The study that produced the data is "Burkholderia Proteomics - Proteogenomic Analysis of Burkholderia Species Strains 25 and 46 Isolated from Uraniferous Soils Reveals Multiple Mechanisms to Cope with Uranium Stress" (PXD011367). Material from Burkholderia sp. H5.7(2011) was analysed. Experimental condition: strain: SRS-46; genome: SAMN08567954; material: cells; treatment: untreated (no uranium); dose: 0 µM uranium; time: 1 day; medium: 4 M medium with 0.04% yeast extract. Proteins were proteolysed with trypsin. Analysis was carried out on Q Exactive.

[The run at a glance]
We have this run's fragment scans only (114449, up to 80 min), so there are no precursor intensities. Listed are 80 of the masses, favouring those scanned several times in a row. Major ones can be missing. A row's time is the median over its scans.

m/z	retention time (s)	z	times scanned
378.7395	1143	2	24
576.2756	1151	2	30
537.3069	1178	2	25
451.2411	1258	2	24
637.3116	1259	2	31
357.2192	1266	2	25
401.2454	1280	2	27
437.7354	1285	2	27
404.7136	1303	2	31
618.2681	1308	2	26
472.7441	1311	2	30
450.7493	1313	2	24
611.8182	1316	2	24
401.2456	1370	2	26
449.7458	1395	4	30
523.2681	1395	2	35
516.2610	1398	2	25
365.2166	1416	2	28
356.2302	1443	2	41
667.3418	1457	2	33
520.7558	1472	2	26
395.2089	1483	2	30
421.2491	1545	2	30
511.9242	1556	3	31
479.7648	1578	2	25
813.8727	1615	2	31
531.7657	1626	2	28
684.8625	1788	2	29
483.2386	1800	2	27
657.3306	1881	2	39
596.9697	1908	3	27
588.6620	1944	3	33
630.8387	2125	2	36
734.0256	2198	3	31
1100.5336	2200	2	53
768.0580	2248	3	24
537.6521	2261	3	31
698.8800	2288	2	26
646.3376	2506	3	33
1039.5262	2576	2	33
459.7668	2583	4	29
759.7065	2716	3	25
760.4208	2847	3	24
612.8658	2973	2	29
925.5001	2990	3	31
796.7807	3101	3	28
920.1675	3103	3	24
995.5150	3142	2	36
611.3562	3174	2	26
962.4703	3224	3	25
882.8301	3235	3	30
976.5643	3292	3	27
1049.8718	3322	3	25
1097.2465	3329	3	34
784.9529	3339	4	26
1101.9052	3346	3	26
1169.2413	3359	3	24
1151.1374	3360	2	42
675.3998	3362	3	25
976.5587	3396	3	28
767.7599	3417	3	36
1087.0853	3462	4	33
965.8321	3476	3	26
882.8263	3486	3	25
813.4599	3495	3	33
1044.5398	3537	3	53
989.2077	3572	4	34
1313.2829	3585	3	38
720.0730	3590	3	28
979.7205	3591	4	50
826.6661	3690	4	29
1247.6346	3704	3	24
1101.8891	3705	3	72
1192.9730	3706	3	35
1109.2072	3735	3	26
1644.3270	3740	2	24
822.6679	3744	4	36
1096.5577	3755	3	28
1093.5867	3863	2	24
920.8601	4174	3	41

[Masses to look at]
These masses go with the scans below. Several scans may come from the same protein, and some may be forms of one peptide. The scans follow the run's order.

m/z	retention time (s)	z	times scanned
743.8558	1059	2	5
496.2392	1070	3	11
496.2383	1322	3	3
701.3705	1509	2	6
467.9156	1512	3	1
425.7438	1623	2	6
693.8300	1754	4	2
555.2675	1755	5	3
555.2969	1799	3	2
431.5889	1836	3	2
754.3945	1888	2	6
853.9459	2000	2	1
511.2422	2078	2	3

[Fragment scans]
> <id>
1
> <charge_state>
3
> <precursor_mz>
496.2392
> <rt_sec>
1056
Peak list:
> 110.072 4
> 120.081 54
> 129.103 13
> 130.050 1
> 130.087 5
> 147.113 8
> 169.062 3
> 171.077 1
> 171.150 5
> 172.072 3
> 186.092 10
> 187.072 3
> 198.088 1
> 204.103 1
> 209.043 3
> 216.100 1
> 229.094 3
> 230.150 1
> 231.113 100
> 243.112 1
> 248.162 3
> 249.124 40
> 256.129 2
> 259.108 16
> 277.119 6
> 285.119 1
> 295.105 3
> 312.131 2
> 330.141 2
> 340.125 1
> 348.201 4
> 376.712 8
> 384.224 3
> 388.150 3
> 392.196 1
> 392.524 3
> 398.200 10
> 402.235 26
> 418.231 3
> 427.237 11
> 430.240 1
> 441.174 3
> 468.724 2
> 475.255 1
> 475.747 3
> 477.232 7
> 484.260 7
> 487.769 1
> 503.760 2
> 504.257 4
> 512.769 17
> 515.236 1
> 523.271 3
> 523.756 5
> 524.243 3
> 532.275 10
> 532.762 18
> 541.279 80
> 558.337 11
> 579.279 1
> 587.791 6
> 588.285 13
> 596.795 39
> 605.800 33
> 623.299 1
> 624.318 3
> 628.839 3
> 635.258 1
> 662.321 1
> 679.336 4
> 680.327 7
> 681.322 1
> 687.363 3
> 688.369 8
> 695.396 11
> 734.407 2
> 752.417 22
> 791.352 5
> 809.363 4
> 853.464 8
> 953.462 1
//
Rank 1: EFEGGNTGHRPGTK (very high, 99%)
What each peak is:
imm H	110.07
imm F	120.08
y1-H2O	129.10
y1-NH3	130.09
y1	147.11
int EG-H2O	169.06
int GN	172.07
int EG	187.07
int NT-H2O	198.09
int NT	216.10
int GGN	229.09
y2-H2O	230.15
y2	248.16
a2	249.12
int PGT	256.13
b2-H2O	259.11
b2	277.12
int GGNT	330.14
y6^2	348.20
y7^2	376.71
y4-H2O	384.22
b3-H2O	388.15
y4	402.24
y8-H2O^2	418.23
y8^2	427.24
y9-H2O^2	475.26
y9-NH3^2	475.75
y9^2	484.26
y10-H2O^2	503.76
y10-NH3^2	504.26
y10^2	512.77
y11-H2O^2	532.28
y11-NH3^2	532.76
y11^2	541.28
y5	558.34
y12-H2O^2	596.80
y12^2	605.80
y13^2	679.34
y6	695.40
y7-H2O	734.41
y7	752.42
y8	853.46

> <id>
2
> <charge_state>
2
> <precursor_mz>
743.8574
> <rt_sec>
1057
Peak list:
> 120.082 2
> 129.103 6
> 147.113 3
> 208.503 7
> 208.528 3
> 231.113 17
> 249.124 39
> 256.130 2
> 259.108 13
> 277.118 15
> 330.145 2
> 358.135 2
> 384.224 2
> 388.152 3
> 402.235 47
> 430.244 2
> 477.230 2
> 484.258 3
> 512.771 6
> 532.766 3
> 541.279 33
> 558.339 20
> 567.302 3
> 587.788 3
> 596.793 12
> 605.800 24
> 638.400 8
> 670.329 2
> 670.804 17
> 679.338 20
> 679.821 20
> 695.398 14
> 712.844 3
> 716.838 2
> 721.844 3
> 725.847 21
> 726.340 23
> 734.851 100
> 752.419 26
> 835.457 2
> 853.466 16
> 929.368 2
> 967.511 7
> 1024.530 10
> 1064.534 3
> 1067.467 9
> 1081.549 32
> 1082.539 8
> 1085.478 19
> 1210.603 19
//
The same neutral mass as scan 1, in a different charge state and at about the same time. Shared peaks include that scan's y6, y7, y8, y9^2, y10^2, y11^2, y12^2 and y13^2.
Rank 1: EFEGGNTGHRPGTK (very high, 99%)
What each peak is:
imm F	120.08
y1-H2O	129.10
y1	147.11
a2	249.12
int PGT	256.13
b2-H2O	259.11
b2	277.12
int EGGN	358.14
y4-H2O	384.22
b3-H2O	388.15
y4	402.24
y9^2	484.26
y10^2	512.77
y11-NH3^2	532.77
y11^2	541.28
y5	558.34
y12-H2O^2	596.79
y12^2	605.80
y13-H2O^2	670.33
b13^2	670.80
y13^2	679.34
y6	695.40
precursor-H2O^2	734.85
y7	752.42
y8-H2O	835.46
y8	853.47
b9	929.37
y9	967.51
y10	1024.53
y11-NH3	1064.53
b10-H2O	1067.47
y11	1081.55
b10	1085.48
y12	1210.60

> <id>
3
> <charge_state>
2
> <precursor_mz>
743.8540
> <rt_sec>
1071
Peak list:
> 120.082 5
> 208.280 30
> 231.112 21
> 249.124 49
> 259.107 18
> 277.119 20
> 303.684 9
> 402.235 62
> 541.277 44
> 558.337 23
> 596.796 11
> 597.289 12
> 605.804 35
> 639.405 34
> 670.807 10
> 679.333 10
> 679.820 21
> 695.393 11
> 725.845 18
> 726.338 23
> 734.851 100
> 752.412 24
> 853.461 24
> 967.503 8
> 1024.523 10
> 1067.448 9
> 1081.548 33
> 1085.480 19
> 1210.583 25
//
The same neutral mass as scan 1, in a different charge state and at about the same time. The peaks in common include that scan's y4, y5, y6, y7, y8, y11^2, y12^2 and y13^2.
Rank 1: EFEGGNTGHRPGTK (very high, 99%)
What each peak is:
imm F	120.08
a2	249.12
b2-H2O	259.11
b2	277.12
y4	402.24
y11^2	541.28
y5	558.34
y12-H2O^2	596.80
y12-NH3^2	597.29
y12^2	605.80
b13^2	670.81
y13^2	679.33
y6	695.39
precursor-H2O^2	734.85
y7	752.41
y8	853.46
y9	967.50
y10	1024.52
b10-H2O	1067.45
y11	1081.55
b10	1085.48
y12	1210.58

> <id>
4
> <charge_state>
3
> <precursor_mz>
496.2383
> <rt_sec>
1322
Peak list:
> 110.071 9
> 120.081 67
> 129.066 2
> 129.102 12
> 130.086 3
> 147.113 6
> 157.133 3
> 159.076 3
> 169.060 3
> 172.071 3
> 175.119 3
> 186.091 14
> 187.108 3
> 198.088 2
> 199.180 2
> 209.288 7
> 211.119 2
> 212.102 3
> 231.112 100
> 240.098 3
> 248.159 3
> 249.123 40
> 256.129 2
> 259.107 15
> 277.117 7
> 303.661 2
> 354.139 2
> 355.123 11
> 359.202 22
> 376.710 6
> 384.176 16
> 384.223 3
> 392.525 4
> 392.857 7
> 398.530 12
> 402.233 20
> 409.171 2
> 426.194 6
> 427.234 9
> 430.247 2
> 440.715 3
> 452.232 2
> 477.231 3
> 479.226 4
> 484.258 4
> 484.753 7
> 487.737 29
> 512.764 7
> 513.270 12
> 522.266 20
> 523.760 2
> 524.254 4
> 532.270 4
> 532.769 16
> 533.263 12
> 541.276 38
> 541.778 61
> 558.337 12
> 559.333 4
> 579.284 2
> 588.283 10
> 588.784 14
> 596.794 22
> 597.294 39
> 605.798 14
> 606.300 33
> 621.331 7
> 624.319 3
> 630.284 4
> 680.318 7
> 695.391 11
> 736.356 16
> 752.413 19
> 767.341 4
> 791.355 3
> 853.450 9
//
Same neutral mass as scan 3, in a different charge state, but 4 min later. Recurring here: scan 3's b2, y4, y5, y6, y7, y11^2 and y12^2.
Rank 1: EFEGGNTGHRPGTK (very high, 99%)
What each peak is:
imm H	110.07
imm F	120.08
y1-H2O	129.10
y1-NH3	130.09
y1	147.11
int TG	159.08
int GN	172.07
y2	248.16
a2	249.12
int PGT	256.13
b2-H2O	259.11
b2	277.12
y7^2	376.71
y4-H2O	384.22
y4	402.23
y8^2	427.23
int TGHR	452.23
y9^2	484.26
y10^2	512.76
y11-H2O^2	532.27
y11^2	541.28
y5	558.34
y12-H2O^2	596.79
y12^2	605.80
y6	695.39
y7	752.41

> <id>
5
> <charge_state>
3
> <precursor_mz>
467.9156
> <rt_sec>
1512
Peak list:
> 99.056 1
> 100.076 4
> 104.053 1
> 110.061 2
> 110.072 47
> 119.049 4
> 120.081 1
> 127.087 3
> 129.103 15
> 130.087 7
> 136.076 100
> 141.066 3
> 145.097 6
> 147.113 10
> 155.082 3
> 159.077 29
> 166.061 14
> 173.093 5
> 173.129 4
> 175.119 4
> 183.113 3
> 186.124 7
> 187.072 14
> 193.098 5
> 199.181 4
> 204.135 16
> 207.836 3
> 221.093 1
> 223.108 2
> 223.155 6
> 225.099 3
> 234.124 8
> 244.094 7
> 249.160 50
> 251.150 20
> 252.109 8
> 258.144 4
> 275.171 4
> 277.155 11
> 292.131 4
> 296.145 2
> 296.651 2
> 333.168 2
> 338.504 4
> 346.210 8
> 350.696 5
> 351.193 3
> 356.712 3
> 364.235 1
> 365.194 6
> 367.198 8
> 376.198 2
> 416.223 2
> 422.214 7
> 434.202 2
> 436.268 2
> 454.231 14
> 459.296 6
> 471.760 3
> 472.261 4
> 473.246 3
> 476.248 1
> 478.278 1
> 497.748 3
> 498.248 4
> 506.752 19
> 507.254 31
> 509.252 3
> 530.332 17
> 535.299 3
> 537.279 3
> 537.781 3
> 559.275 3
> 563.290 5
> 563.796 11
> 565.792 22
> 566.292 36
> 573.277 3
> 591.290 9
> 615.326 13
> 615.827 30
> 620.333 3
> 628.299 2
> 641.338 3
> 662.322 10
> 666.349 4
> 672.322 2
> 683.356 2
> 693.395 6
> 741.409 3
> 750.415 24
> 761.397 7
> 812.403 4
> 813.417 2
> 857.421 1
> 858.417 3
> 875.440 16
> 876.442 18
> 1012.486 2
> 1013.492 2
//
Rank 1: YIIHNVAHSYGK (very high, 99%)
What each peak is:
imm H	110.07
y1-H2O	129.10
y1-NH3	130.09
imm Y	136.08
y1	147.11
y2-H2O	186.12
int YG-CO	193.10
y2	204.14
int YG	221.09
int IH-CO	223.16
int HS	225.10
a2	249.16
int IH	251.15
int HN	252.11
b2	277.16
y5^2	296.15
int IIH	364.24
int IHN	365.19
y3	367.20
int HNVA	422.21
y4	454.23
int IIHN	478.28
y9-H2O^2	497.75
y9^2	506.75
y10^2	563.29
y5-H2O	573.28
y5	591.29
b5	641.34
y6	662.32
y7	761.40
y8-H2O	857.42
y8-NH3	858.42
y8	875.44

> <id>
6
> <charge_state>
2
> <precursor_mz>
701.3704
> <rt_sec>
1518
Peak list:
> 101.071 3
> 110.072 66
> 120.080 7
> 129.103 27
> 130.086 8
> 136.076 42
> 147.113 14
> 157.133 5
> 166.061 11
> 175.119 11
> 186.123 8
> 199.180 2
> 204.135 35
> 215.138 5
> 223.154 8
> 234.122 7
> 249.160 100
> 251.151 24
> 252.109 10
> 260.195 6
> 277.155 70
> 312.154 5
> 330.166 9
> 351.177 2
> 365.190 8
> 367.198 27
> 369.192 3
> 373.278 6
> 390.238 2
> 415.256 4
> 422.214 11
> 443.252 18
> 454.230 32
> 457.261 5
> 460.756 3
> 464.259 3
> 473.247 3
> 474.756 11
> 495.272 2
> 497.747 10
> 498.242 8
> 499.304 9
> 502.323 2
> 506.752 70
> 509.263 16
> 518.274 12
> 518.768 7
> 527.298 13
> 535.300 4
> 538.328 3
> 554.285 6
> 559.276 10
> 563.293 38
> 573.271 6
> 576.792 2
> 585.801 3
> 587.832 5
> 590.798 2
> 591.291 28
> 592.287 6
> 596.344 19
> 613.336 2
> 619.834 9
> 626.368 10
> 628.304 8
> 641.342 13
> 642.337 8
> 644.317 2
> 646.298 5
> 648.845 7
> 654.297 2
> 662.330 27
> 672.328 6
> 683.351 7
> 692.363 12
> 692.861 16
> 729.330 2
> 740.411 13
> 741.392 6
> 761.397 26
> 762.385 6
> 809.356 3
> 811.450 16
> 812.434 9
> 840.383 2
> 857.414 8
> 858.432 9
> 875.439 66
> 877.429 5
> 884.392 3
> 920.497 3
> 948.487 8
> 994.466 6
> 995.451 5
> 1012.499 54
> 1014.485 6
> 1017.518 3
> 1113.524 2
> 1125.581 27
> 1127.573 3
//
Same neutral mass as scan 5, in a different charge state and at about the same time. Recurring here: that scan's y3, y4, y5, y6, y7, y8, y9^2 and y10^2.
Rank 1: YIIHNVAHSYGK (very high, 99%)
What each peak is:
imm H	110.07
y1-H2O	129.10
y1-NH3	130.09
imm Y	136.08
y1	147.11
y2-H2O	186.12
y2	204.14
int IH-CO	223.15
a2	249.16
int IH	251.15
int HN	252.11
b2	277.16
int HNV	351.18
y3	367.20
b3	390.24
int HNVA	422.21
y4	454.23
b8^2	474.76
y9-H2O^2	497.75
y9-NH3^2	498.24
a4	499.30
y9^2	506.75
b9-H2O^2	509.26
b9^2	518.27
b4	527.30
y10-H2O^2	554.29
y10^2	563.29
b10-H2O^2	590.80
y5	591.29
y11^2	619.83
b5	641.34
y6-H2O	644.32
y6	662.33
precursor-H2O^2	692.36
precursor-NH3^2	692.86
b6	740.41
y7	761.40
b7	811.45
y8	875.44
y9	1012.50
b9-H2O	1017.52
y10	1125.58

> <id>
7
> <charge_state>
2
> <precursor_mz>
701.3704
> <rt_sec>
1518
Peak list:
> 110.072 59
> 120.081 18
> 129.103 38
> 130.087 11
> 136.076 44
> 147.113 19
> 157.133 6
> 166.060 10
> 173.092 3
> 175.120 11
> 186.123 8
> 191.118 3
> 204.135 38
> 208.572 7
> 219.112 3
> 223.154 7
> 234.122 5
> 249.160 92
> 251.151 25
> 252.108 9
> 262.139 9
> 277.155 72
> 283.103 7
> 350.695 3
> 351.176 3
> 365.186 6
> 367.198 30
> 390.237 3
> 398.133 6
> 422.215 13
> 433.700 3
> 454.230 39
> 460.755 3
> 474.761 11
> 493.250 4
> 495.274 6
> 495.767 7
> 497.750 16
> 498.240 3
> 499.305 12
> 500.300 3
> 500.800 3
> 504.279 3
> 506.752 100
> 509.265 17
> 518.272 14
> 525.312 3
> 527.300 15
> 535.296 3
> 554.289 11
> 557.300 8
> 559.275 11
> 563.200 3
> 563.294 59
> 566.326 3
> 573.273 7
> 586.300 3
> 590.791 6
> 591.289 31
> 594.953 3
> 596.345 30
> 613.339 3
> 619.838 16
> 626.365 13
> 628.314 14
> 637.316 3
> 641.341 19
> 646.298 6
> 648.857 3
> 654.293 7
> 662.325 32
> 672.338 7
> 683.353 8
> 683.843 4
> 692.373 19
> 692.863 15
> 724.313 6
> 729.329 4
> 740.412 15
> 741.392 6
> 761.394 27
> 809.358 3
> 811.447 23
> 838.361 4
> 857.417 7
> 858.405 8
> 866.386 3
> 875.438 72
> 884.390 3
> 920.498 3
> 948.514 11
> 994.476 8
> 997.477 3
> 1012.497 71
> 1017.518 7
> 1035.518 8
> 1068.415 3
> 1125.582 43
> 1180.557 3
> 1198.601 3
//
The same precursor as scan 6 and at about the same time. Recurring here: that scan's y6, y7, y8, y9, y9^2, y10, y10^2 and y11^2.
Rank 1: YIIHNVAHSYGK (very high, 99%)
What each peak is:
imm H	110.07
y1-H2O	129.10
y1-NH3	130.09
imm Y	136.08
y1	147.11
y2-H2O	186.12
y2	204.14
int IH-CO	223.15
a2	249.16
int IH	251.15
int HN	252.11
b2	277.16
int HNV	351.18
y3	367.20
b3	390.24
int HNVA	422.22
y4	454.23
b8^2	474.76
y9-H2O^2	497.75
y9-NH3^2	498.24
a4	499.31
y9^2	506.75
b9-H2O^2	509.27
b9^2	518.27
b4	527.30
y10-H2O^2	554.29
y10^2	563.29
y5-H2O	573.27
y5	591.29
y11^2	619.84
b11^2	628.31
b5	641.34
y6	662.33
b6	740.41
y7	761.39
b7	811.45
y8-NH3	858.41
y8	875.44
b8	948.51
y9	1012.50
b9-H2O	1017.52
y10	1125.58
b10	1198.60

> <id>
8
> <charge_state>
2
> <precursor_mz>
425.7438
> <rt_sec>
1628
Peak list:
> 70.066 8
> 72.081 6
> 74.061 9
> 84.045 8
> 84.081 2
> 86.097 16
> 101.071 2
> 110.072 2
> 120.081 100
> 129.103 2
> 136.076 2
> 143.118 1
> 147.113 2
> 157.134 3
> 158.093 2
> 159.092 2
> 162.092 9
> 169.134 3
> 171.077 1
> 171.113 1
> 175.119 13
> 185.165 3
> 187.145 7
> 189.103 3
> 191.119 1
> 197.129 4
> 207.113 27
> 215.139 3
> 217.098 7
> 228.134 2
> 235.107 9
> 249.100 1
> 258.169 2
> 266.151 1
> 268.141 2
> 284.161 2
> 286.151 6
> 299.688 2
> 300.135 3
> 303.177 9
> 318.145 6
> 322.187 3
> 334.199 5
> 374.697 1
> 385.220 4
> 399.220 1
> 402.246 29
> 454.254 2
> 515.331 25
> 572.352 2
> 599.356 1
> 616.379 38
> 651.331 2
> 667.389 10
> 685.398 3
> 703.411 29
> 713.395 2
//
Rank 1: FSTLVQR (very high, 99%)
What each peak is:
imm V	72.08
imm T	74.06
imm Q-NH3	84.05
imm L/I	86.10
imm Q	101.07
imm F	120.08
y1-NH3	158.09
y1	175.12
int TL-CO	187.15
int TL-H2O	197.13
a2	207.11
int TL	215.14
b2-H2O	217.10
int VQ	228.13
b2	235.11
y4^2	258.17
y2-NH3	286.15
y5-H2O^2	299.69
y2	303.18
b3-H2O	318.15
y3-NH3	385.22
y3	402.25
y4	515.33
y5-NH3	599.36
y5	616.38
y6-H2O	685.40
y6	703.41

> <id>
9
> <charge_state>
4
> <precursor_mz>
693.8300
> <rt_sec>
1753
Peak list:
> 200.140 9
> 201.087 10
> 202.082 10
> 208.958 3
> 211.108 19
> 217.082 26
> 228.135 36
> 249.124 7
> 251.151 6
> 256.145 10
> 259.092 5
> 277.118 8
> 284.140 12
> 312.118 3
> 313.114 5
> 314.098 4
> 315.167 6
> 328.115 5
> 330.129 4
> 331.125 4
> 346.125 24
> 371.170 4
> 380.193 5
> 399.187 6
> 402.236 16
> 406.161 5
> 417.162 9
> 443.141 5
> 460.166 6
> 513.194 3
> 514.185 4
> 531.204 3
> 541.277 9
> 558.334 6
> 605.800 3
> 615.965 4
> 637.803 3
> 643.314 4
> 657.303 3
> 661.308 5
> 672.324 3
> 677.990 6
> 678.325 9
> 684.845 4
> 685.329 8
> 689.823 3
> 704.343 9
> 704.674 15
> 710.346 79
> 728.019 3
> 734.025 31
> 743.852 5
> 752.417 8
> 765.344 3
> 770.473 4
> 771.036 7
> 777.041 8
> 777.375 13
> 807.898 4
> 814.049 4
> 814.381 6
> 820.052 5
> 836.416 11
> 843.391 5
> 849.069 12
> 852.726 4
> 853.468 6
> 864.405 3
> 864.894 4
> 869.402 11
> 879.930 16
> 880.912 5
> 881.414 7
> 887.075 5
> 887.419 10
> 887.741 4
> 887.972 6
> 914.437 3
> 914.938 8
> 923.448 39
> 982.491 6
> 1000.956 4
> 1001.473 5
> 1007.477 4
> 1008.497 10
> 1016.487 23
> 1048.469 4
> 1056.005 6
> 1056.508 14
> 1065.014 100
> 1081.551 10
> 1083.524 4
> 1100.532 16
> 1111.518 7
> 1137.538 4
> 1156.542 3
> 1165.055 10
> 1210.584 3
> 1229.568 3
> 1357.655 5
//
Against scan 2, this peptide measures about 1285.59 Da heavier. Recurring here: scan 2's y4, y5, y7, y8, y11, y11^2, y12 and y12^2.
Rank 1: INSEEAPWSSGKEFEGGNTGHRPGTK (very high, 99%)
What each peak is:
a2	200.14
int EA	201.09
int NS	202.08
b2-NH3	211.11
int SE	217.08
b2	228.14
int EF-CO	249.12
int PW-CO	256.15
int EE	259.09
int EF	277.12
int PW	284.14
int EEA-H2O	312.12
int NSE-H2O	313.11
b3	315.17
int SEE-H2O	328.12
int EEA	330.13
int NSE	331.13
int SEE	346.13
int PWS	371.17
y4	402.24
int EFE	406.16
int SEEA	417.16
int NSEE	460.17
y11^2	541.28
y5	558.33
y12^2	605.80
y18^3	615.97
y19^3	677.99
y19^3 isotope	678.33
y20^3	710.35
y21^3	734.03
y14^2	743.85
y7	752.42
y22^3	777.04
y22^3 isotope	777.38
y15^2	807.90
y23^3	820.05
y16^2	836.42
y24^3	849.07
y8	853.47
y17^2	879.93
y25^3	887.08
y18-H2O^2	914.44
y18-NH3^2	914.94
y18^2	923.45
y19-H2O^2	1007.48
y19^2	1016.49
y20-H2O^2	1056.01
y20-NH3^2	1056.51
y20^2	1065.01
y11	1081.55
y21^2	1100.53
y22-NH3^2	1156.54
y22^2	1165.06
y12	1210.58
y23^2	1229.57
y13	1357.66

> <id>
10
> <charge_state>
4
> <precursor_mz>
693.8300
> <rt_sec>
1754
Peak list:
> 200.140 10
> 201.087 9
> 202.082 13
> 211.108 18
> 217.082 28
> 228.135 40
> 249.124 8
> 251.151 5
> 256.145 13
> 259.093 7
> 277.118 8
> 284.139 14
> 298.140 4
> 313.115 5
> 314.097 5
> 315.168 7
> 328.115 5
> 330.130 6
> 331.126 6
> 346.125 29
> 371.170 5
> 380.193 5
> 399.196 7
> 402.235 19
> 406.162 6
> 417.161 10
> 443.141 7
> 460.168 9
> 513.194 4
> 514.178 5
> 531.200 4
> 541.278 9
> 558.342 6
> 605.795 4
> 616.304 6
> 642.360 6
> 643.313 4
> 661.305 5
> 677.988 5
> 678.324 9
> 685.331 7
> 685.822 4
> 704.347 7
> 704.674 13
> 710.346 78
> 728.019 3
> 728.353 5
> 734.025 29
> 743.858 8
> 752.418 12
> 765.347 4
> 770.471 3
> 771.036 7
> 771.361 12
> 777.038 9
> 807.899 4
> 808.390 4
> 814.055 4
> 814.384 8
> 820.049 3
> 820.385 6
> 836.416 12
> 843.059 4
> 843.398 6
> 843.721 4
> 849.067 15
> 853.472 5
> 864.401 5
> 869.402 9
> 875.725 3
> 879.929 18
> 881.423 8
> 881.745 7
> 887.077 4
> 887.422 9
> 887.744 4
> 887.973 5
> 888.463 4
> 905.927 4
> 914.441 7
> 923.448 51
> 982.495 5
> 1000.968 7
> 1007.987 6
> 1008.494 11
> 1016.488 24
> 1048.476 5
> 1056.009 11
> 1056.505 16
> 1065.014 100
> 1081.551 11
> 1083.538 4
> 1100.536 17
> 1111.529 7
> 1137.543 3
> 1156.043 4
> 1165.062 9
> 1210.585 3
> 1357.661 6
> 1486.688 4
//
The same precursor as scan 9 and at about the same time. Shared peaks include scan 9's y20^3, y21^2, y21^3, y22^2, y22^3, y23^3, y24^3 and y25^3.
Rank 1: INSEEAPWSSGKEFEGGNTGHRPGTK (very high, 99%)
What each peak is:
a2	200.14
int EA	201.09
int NS	202.08
b2-NH3	211.11
int SE	217.08
b2	228.14
int EF-CO	249.12
int PW-CO	256.15
int EE	259.09
int EF	277.12
int PW	284.14
b3-NH3	298.14
int NSE-H2O	313.12
b3	315.17
int SEE-H2O	328.12
int EEA	330.13
int NSE	331.13
int SEE	346.13
int PWS	371.17
y4	402.24
int EFE	406.16
int SEEA	417.16
int NSEE	460.17
y11^2	541.28
y5	558.34
y12^2	605.80
y19^3	677.99
y19^3 isotope	678.32
y20^3	710.35
y21^3	734.03
y14^2	743.86
y7	752.42
y22^3	777.04
y15^2	807.90
y23^3	820.05
y23^3 isotope	820.39
y16^2	836.42
y24^3	849.07
y8	853.47
y17^2	879.93
y25^3	887.08
y18-H2O^2	914.44
y18^2	923.45
y19^2	1016.49
y20-H2O^2	1056.01
y20-NH3^2	1056.51
y20^2	1065.01
y11	1081.55
y21^2	1100.54
y22-H2O^2	1156.04
y22^2	1165.06
y12	1210.59
y13	1357.66

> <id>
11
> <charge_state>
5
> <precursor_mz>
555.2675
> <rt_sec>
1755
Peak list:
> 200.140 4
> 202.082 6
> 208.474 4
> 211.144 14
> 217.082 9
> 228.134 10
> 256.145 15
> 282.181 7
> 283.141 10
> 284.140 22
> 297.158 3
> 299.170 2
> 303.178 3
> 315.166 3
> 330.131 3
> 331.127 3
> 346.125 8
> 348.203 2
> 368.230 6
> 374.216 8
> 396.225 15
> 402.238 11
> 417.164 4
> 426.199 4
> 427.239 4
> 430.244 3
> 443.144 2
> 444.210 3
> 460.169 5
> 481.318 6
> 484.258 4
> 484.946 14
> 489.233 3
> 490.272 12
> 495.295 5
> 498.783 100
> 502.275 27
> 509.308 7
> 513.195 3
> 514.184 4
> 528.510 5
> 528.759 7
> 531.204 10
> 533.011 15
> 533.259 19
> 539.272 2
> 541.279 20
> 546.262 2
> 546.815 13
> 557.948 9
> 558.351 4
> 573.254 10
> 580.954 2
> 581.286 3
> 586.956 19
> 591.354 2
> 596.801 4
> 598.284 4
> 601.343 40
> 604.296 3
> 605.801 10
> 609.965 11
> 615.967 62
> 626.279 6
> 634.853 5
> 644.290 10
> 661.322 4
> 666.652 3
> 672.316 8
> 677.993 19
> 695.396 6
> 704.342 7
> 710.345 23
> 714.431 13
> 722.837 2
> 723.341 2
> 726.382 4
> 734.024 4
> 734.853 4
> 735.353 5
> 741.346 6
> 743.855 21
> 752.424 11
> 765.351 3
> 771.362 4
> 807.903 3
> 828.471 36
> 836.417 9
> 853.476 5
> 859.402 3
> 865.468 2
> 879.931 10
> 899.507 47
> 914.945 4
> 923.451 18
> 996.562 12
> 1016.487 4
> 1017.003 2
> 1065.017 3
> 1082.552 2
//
The same neutral mass as scan 9, at another charge and at about the same time. The peaks in common include scan 9's y17^2, y18^2, y18^3, y19^2, y19^3, y20^2, y20^3 and y21^3.
Rank 1: INSEEAPWSSGKEFEGGNTGHRPGTK (very high, 99%)
What each peak is:
a2	200.14
b2	228.13
b3-H2O	297.16
b3	315.17
int EEA	330.13
int NSE	331.13
int SEE	346.13
y6^2	348.20
y4	402.24
int SEEA	417.16
b4-H2O	426.20
y8^2	427.24
b4	444.21
int NSEE	460.17
y9^2	484.26
y11^2	541.28
y16^3	557.95
b5	573.25
y17^3	586.96
y12-H2O^2	596.80
y12^2	605.80
y18^3	615.97
b6-H2O	626.28
b6	644.29
y19^3	677.99
y6	695.40
y20^3	710.35
b7-H2O	723.34
y21^3	734.02
y14-H2O^2	734.85
y14-NH3^2	735.35
b7	741.35
y14^2	743.86
y7	752.42
y15^2	807.90
y16^2	836.42
y8	853.48
y17^2	879.93
y18-NH3^2	914.95
y18^2	923.45
y19^2	1016.49
y20^2	1065.02

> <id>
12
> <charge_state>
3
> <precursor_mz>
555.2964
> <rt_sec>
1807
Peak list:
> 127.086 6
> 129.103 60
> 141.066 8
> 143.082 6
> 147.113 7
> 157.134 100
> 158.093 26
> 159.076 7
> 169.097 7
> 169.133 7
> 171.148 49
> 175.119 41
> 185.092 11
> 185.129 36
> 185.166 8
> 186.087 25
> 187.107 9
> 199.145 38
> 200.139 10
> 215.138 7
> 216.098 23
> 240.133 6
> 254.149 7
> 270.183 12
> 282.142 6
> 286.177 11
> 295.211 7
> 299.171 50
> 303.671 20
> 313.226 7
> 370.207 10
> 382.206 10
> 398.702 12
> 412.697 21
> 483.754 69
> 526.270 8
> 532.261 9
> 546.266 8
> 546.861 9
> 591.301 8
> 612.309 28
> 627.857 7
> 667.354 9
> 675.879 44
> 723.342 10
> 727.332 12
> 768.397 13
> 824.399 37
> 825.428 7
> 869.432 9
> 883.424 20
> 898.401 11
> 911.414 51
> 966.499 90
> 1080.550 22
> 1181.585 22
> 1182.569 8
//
Rank 1: ALNAITNPTTNSYKR (very high, 99%)
What each peak is:
a2	157.13
y1-NH3	158.09
y1	175.12
b2	185.13
int NA	186.09
int IT	215.14
int TN	216.10
b3-NH3	282.14
int AIT	286.18
b3	299.17
b4	370.21
y8^2	483.75
y9-NH3^2	532.26
y10^2	591.30
y5	667.35
y6	768.40
y7	869.43
y8	966.50
y9	1080.55
y10	1181.59

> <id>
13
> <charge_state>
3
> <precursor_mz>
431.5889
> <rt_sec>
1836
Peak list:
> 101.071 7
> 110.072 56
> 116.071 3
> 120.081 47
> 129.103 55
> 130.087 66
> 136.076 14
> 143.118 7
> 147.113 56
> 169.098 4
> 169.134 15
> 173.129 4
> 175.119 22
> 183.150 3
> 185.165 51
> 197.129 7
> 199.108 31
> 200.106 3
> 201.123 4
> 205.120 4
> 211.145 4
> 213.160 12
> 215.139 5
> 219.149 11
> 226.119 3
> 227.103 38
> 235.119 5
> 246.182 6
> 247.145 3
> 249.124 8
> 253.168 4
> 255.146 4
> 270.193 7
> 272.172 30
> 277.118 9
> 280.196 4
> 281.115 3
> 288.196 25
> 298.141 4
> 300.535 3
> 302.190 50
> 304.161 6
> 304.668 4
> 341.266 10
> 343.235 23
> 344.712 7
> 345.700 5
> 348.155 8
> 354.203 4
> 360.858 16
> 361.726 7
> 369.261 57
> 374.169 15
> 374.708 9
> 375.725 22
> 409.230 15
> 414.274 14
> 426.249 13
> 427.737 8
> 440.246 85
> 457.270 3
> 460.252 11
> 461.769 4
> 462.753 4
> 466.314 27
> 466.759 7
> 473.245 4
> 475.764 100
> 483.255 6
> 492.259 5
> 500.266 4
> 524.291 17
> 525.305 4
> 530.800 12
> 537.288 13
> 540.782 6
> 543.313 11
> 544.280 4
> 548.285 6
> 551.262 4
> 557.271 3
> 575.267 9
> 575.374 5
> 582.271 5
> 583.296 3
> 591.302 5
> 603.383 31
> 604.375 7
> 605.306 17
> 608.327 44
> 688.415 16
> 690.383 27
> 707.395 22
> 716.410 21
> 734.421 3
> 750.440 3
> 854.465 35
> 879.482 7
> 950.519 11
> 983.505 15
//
Rank 1: RLVPHFEAPVK (very high, 99%)
What each peak is:
imm H	110.07
imm F	120.08
y1-H2O	129.10
y1-NH3	130.09
y1	147.11
int AP	169.10
int VP-CO	169.13
int LV-CO	185.17
int VP	197.13
int LV	213.16
int PH	235.12
y2	246.18
int FE-CO	249.12
b2-NH3	253.17
b2	270.19
int FE	277.12
int EAP	298.14
b5^2	302.19
a3	341.27
y3	343.24
int FEA	348.16
b3	369.26
b6^2	375.73
y4	414.27
b7^2	440.25
y8^2	462.75
b4	466.31
b8-H2O^2	466.76
b8^2	475.76
b9^2	524.29
y5-H2O	525.31
y5	543.31
int PHFEA	582.27
y6	690.38
b6	750.44
b7	879.48
b8	950.52

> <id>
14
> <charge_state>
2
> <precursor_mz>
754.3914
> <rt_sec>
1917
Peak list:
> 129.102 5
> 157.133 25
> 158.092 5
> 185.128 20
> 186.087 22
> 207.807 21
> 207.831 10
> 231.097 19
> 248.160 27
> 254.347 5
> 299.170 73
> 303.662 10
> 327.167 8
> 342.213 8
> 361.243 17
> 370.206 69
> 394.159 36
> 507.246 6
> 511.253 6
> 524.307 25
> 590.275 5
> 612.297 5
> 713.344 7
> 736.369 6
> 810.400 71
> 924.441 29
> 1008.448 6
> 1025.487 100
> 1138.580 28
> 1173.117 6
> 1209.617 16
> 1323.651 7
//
Relative to scan 12, this peptide measures about 156.10 Da lighter. The peaks in common include that scan's b2, b3 and b4. Shifted by that mass: scan 12's y5 to 511.25 (y4 here), y6 to 612.30 (y5 here), y7 to 713.34 (y6 here), y8 to 810.40 (y7 here), y9 to 924.44 (y8 here).
Rank 1: ALNAITNPTTNSYK (very high, 99%)
What each peak is:
y1-H2O	129.10
a2	157.13
int NA-CO	158.09
b2	185.13
int NA	186.09
b3	299.17
a4	342.21
b4	370.21
y4	511.25
y5	612.30
y6	713.34
y7	810.40
y8	924.44
y9-NH3	1008.45
y9	1025.49
y10	1138.58
y11	1209.62
y12	1323.65

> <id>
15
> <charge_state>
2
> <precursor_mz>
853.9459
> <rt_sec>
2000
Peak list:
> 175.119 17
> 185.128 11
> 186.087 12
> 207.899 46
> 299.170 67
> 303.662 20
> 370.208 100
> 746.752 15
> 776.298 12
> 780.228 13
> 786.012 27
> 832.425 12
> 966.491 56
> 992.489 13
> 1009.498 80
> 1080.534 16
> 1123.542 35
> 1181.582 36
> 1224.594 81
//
Against scan 12, this peptide measures about 43.01 Da heavier. The peaks in common include that scan's b2, b3, b4 and y1. Shifted by that mass: scan 12's y8 to 1009.50, y9 to 1123.54, y10 to 1224.59.
Rank 1: ALNAITNPTTNSYK[+43.0058]R (moderate, 80%)
What each peak is:
y1	175.12
b2	185.13
int NA	186.09
b3	299.17
b4	370.21
y8-NH3	992.49
y8	1009.50
y9	1123.54
b12-NH3	1181.58
y10	1224.59

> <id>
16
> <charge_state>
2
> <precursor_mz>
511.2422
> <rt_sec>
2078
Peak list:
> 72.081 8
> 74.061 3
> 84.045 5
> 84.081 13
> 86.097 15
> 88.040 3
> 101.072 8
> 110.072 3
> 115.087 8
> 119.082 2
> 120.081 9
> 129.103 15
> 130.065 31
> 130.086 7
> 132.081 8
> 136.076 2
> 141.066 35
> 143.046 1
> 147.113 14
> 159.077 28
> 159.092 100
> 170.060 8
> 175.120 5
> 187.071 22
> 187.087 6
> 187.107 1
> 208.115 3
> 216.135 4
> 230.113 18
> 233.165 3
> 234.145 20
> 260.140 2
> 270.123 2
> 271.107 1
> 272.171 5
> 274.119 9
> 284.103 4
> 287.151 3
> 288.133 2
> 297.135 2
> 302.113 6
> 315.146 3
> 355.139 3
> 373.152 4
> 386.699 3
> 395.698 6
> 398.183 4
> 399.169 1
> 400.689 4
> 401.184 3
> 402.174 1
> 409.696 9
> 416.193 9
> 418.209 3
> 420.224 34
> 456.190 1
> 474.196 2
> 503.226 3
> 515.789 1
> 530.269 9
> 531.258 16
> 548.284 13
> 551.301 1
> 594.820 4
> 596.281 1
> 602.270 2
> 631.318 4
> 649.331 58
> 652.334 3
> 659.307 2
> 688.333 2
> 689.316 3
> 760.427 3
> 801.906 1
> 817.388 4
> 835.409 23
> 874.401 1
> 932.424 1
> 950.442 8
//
Rank 1: ADWTQWSK (very high, 99%)
What each peak is:
imm T	74.06
imm Q-NH3	84.05
imm K-NH3	84.08
imm D	88.04
imm Q	101.07
y1-H2O	129.10
y1-NH3	130.09
y1	147.11
a2	159.08
imm W	159.09
b2	187.07
y2-H2O	216.14
int TQ	230.11
y2	234.15
int WT-CO	260.14
int WT-H2O	270.12
int WS	274.12
int QW-CO	287.15
int WT	288.13
int DW	302.11
int QW	315.15
b3-H2O	355.14
b3	373.15
int WTQ-H2O	398.18
y6-NH3^2	409.70
int WTQ	416.19
y6^2	418.21
y3	420.22
b4-H2O	456.19
b4	474.20
int TQWS	503.23
y4-H2O	530.27
y4-NH3	531.26
y4	548.28
int WTQW	602.27
y5-H2O	631.32
y5	649.33
y6	835.41
y7-H2O	932.42
y7	950.44

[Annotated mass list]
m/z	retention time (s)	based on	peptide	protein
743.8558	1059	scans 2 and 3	EFEGGNTGHRPGTK	glnA
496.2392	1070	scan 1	EFEGGNTGHRPGTK	glnA
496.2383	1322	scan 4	EFEGGNTGHRPGTK	glnA
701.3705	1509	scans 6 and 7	YIIHNVAHSYGK	glnA
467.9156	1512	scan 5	YIIHNVAHSYGK	glnA
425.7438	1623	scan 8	FSTLVQR	glnA
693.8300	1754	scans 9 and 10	INSEEAPWSSGKEFEGGNTGHRPGTK	glnA
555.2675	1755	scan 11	INSEEAPWSSGKEFEGGNTGHRPGTK	glnA
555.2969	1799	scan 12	ALNAITNPTTNSYKR	glnA
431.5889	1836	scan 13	RLVPHFEAPVK	glnA
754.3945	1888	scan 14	ALNAITNPTTNSYK	glnA
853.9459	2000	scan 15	ALNAITNPTTNSYK[+43.0058]R (uncertain)	glnA, if the peptide is right
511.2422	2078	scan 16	ADWTQWSK	glnA

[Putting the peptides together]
- Scans 1, 2, 3, 4, 5, 6, 7, 8, 9, 10, 11, 12, 13, 14 and 16: 8 peptides of Glutamine synthetase (glnA, A0A2S8IMW0, Burkholderia cepacia). These scans cover residues 154-179, 228-254 and 310-334 of its 471 residues. Scan 15 may belong here too.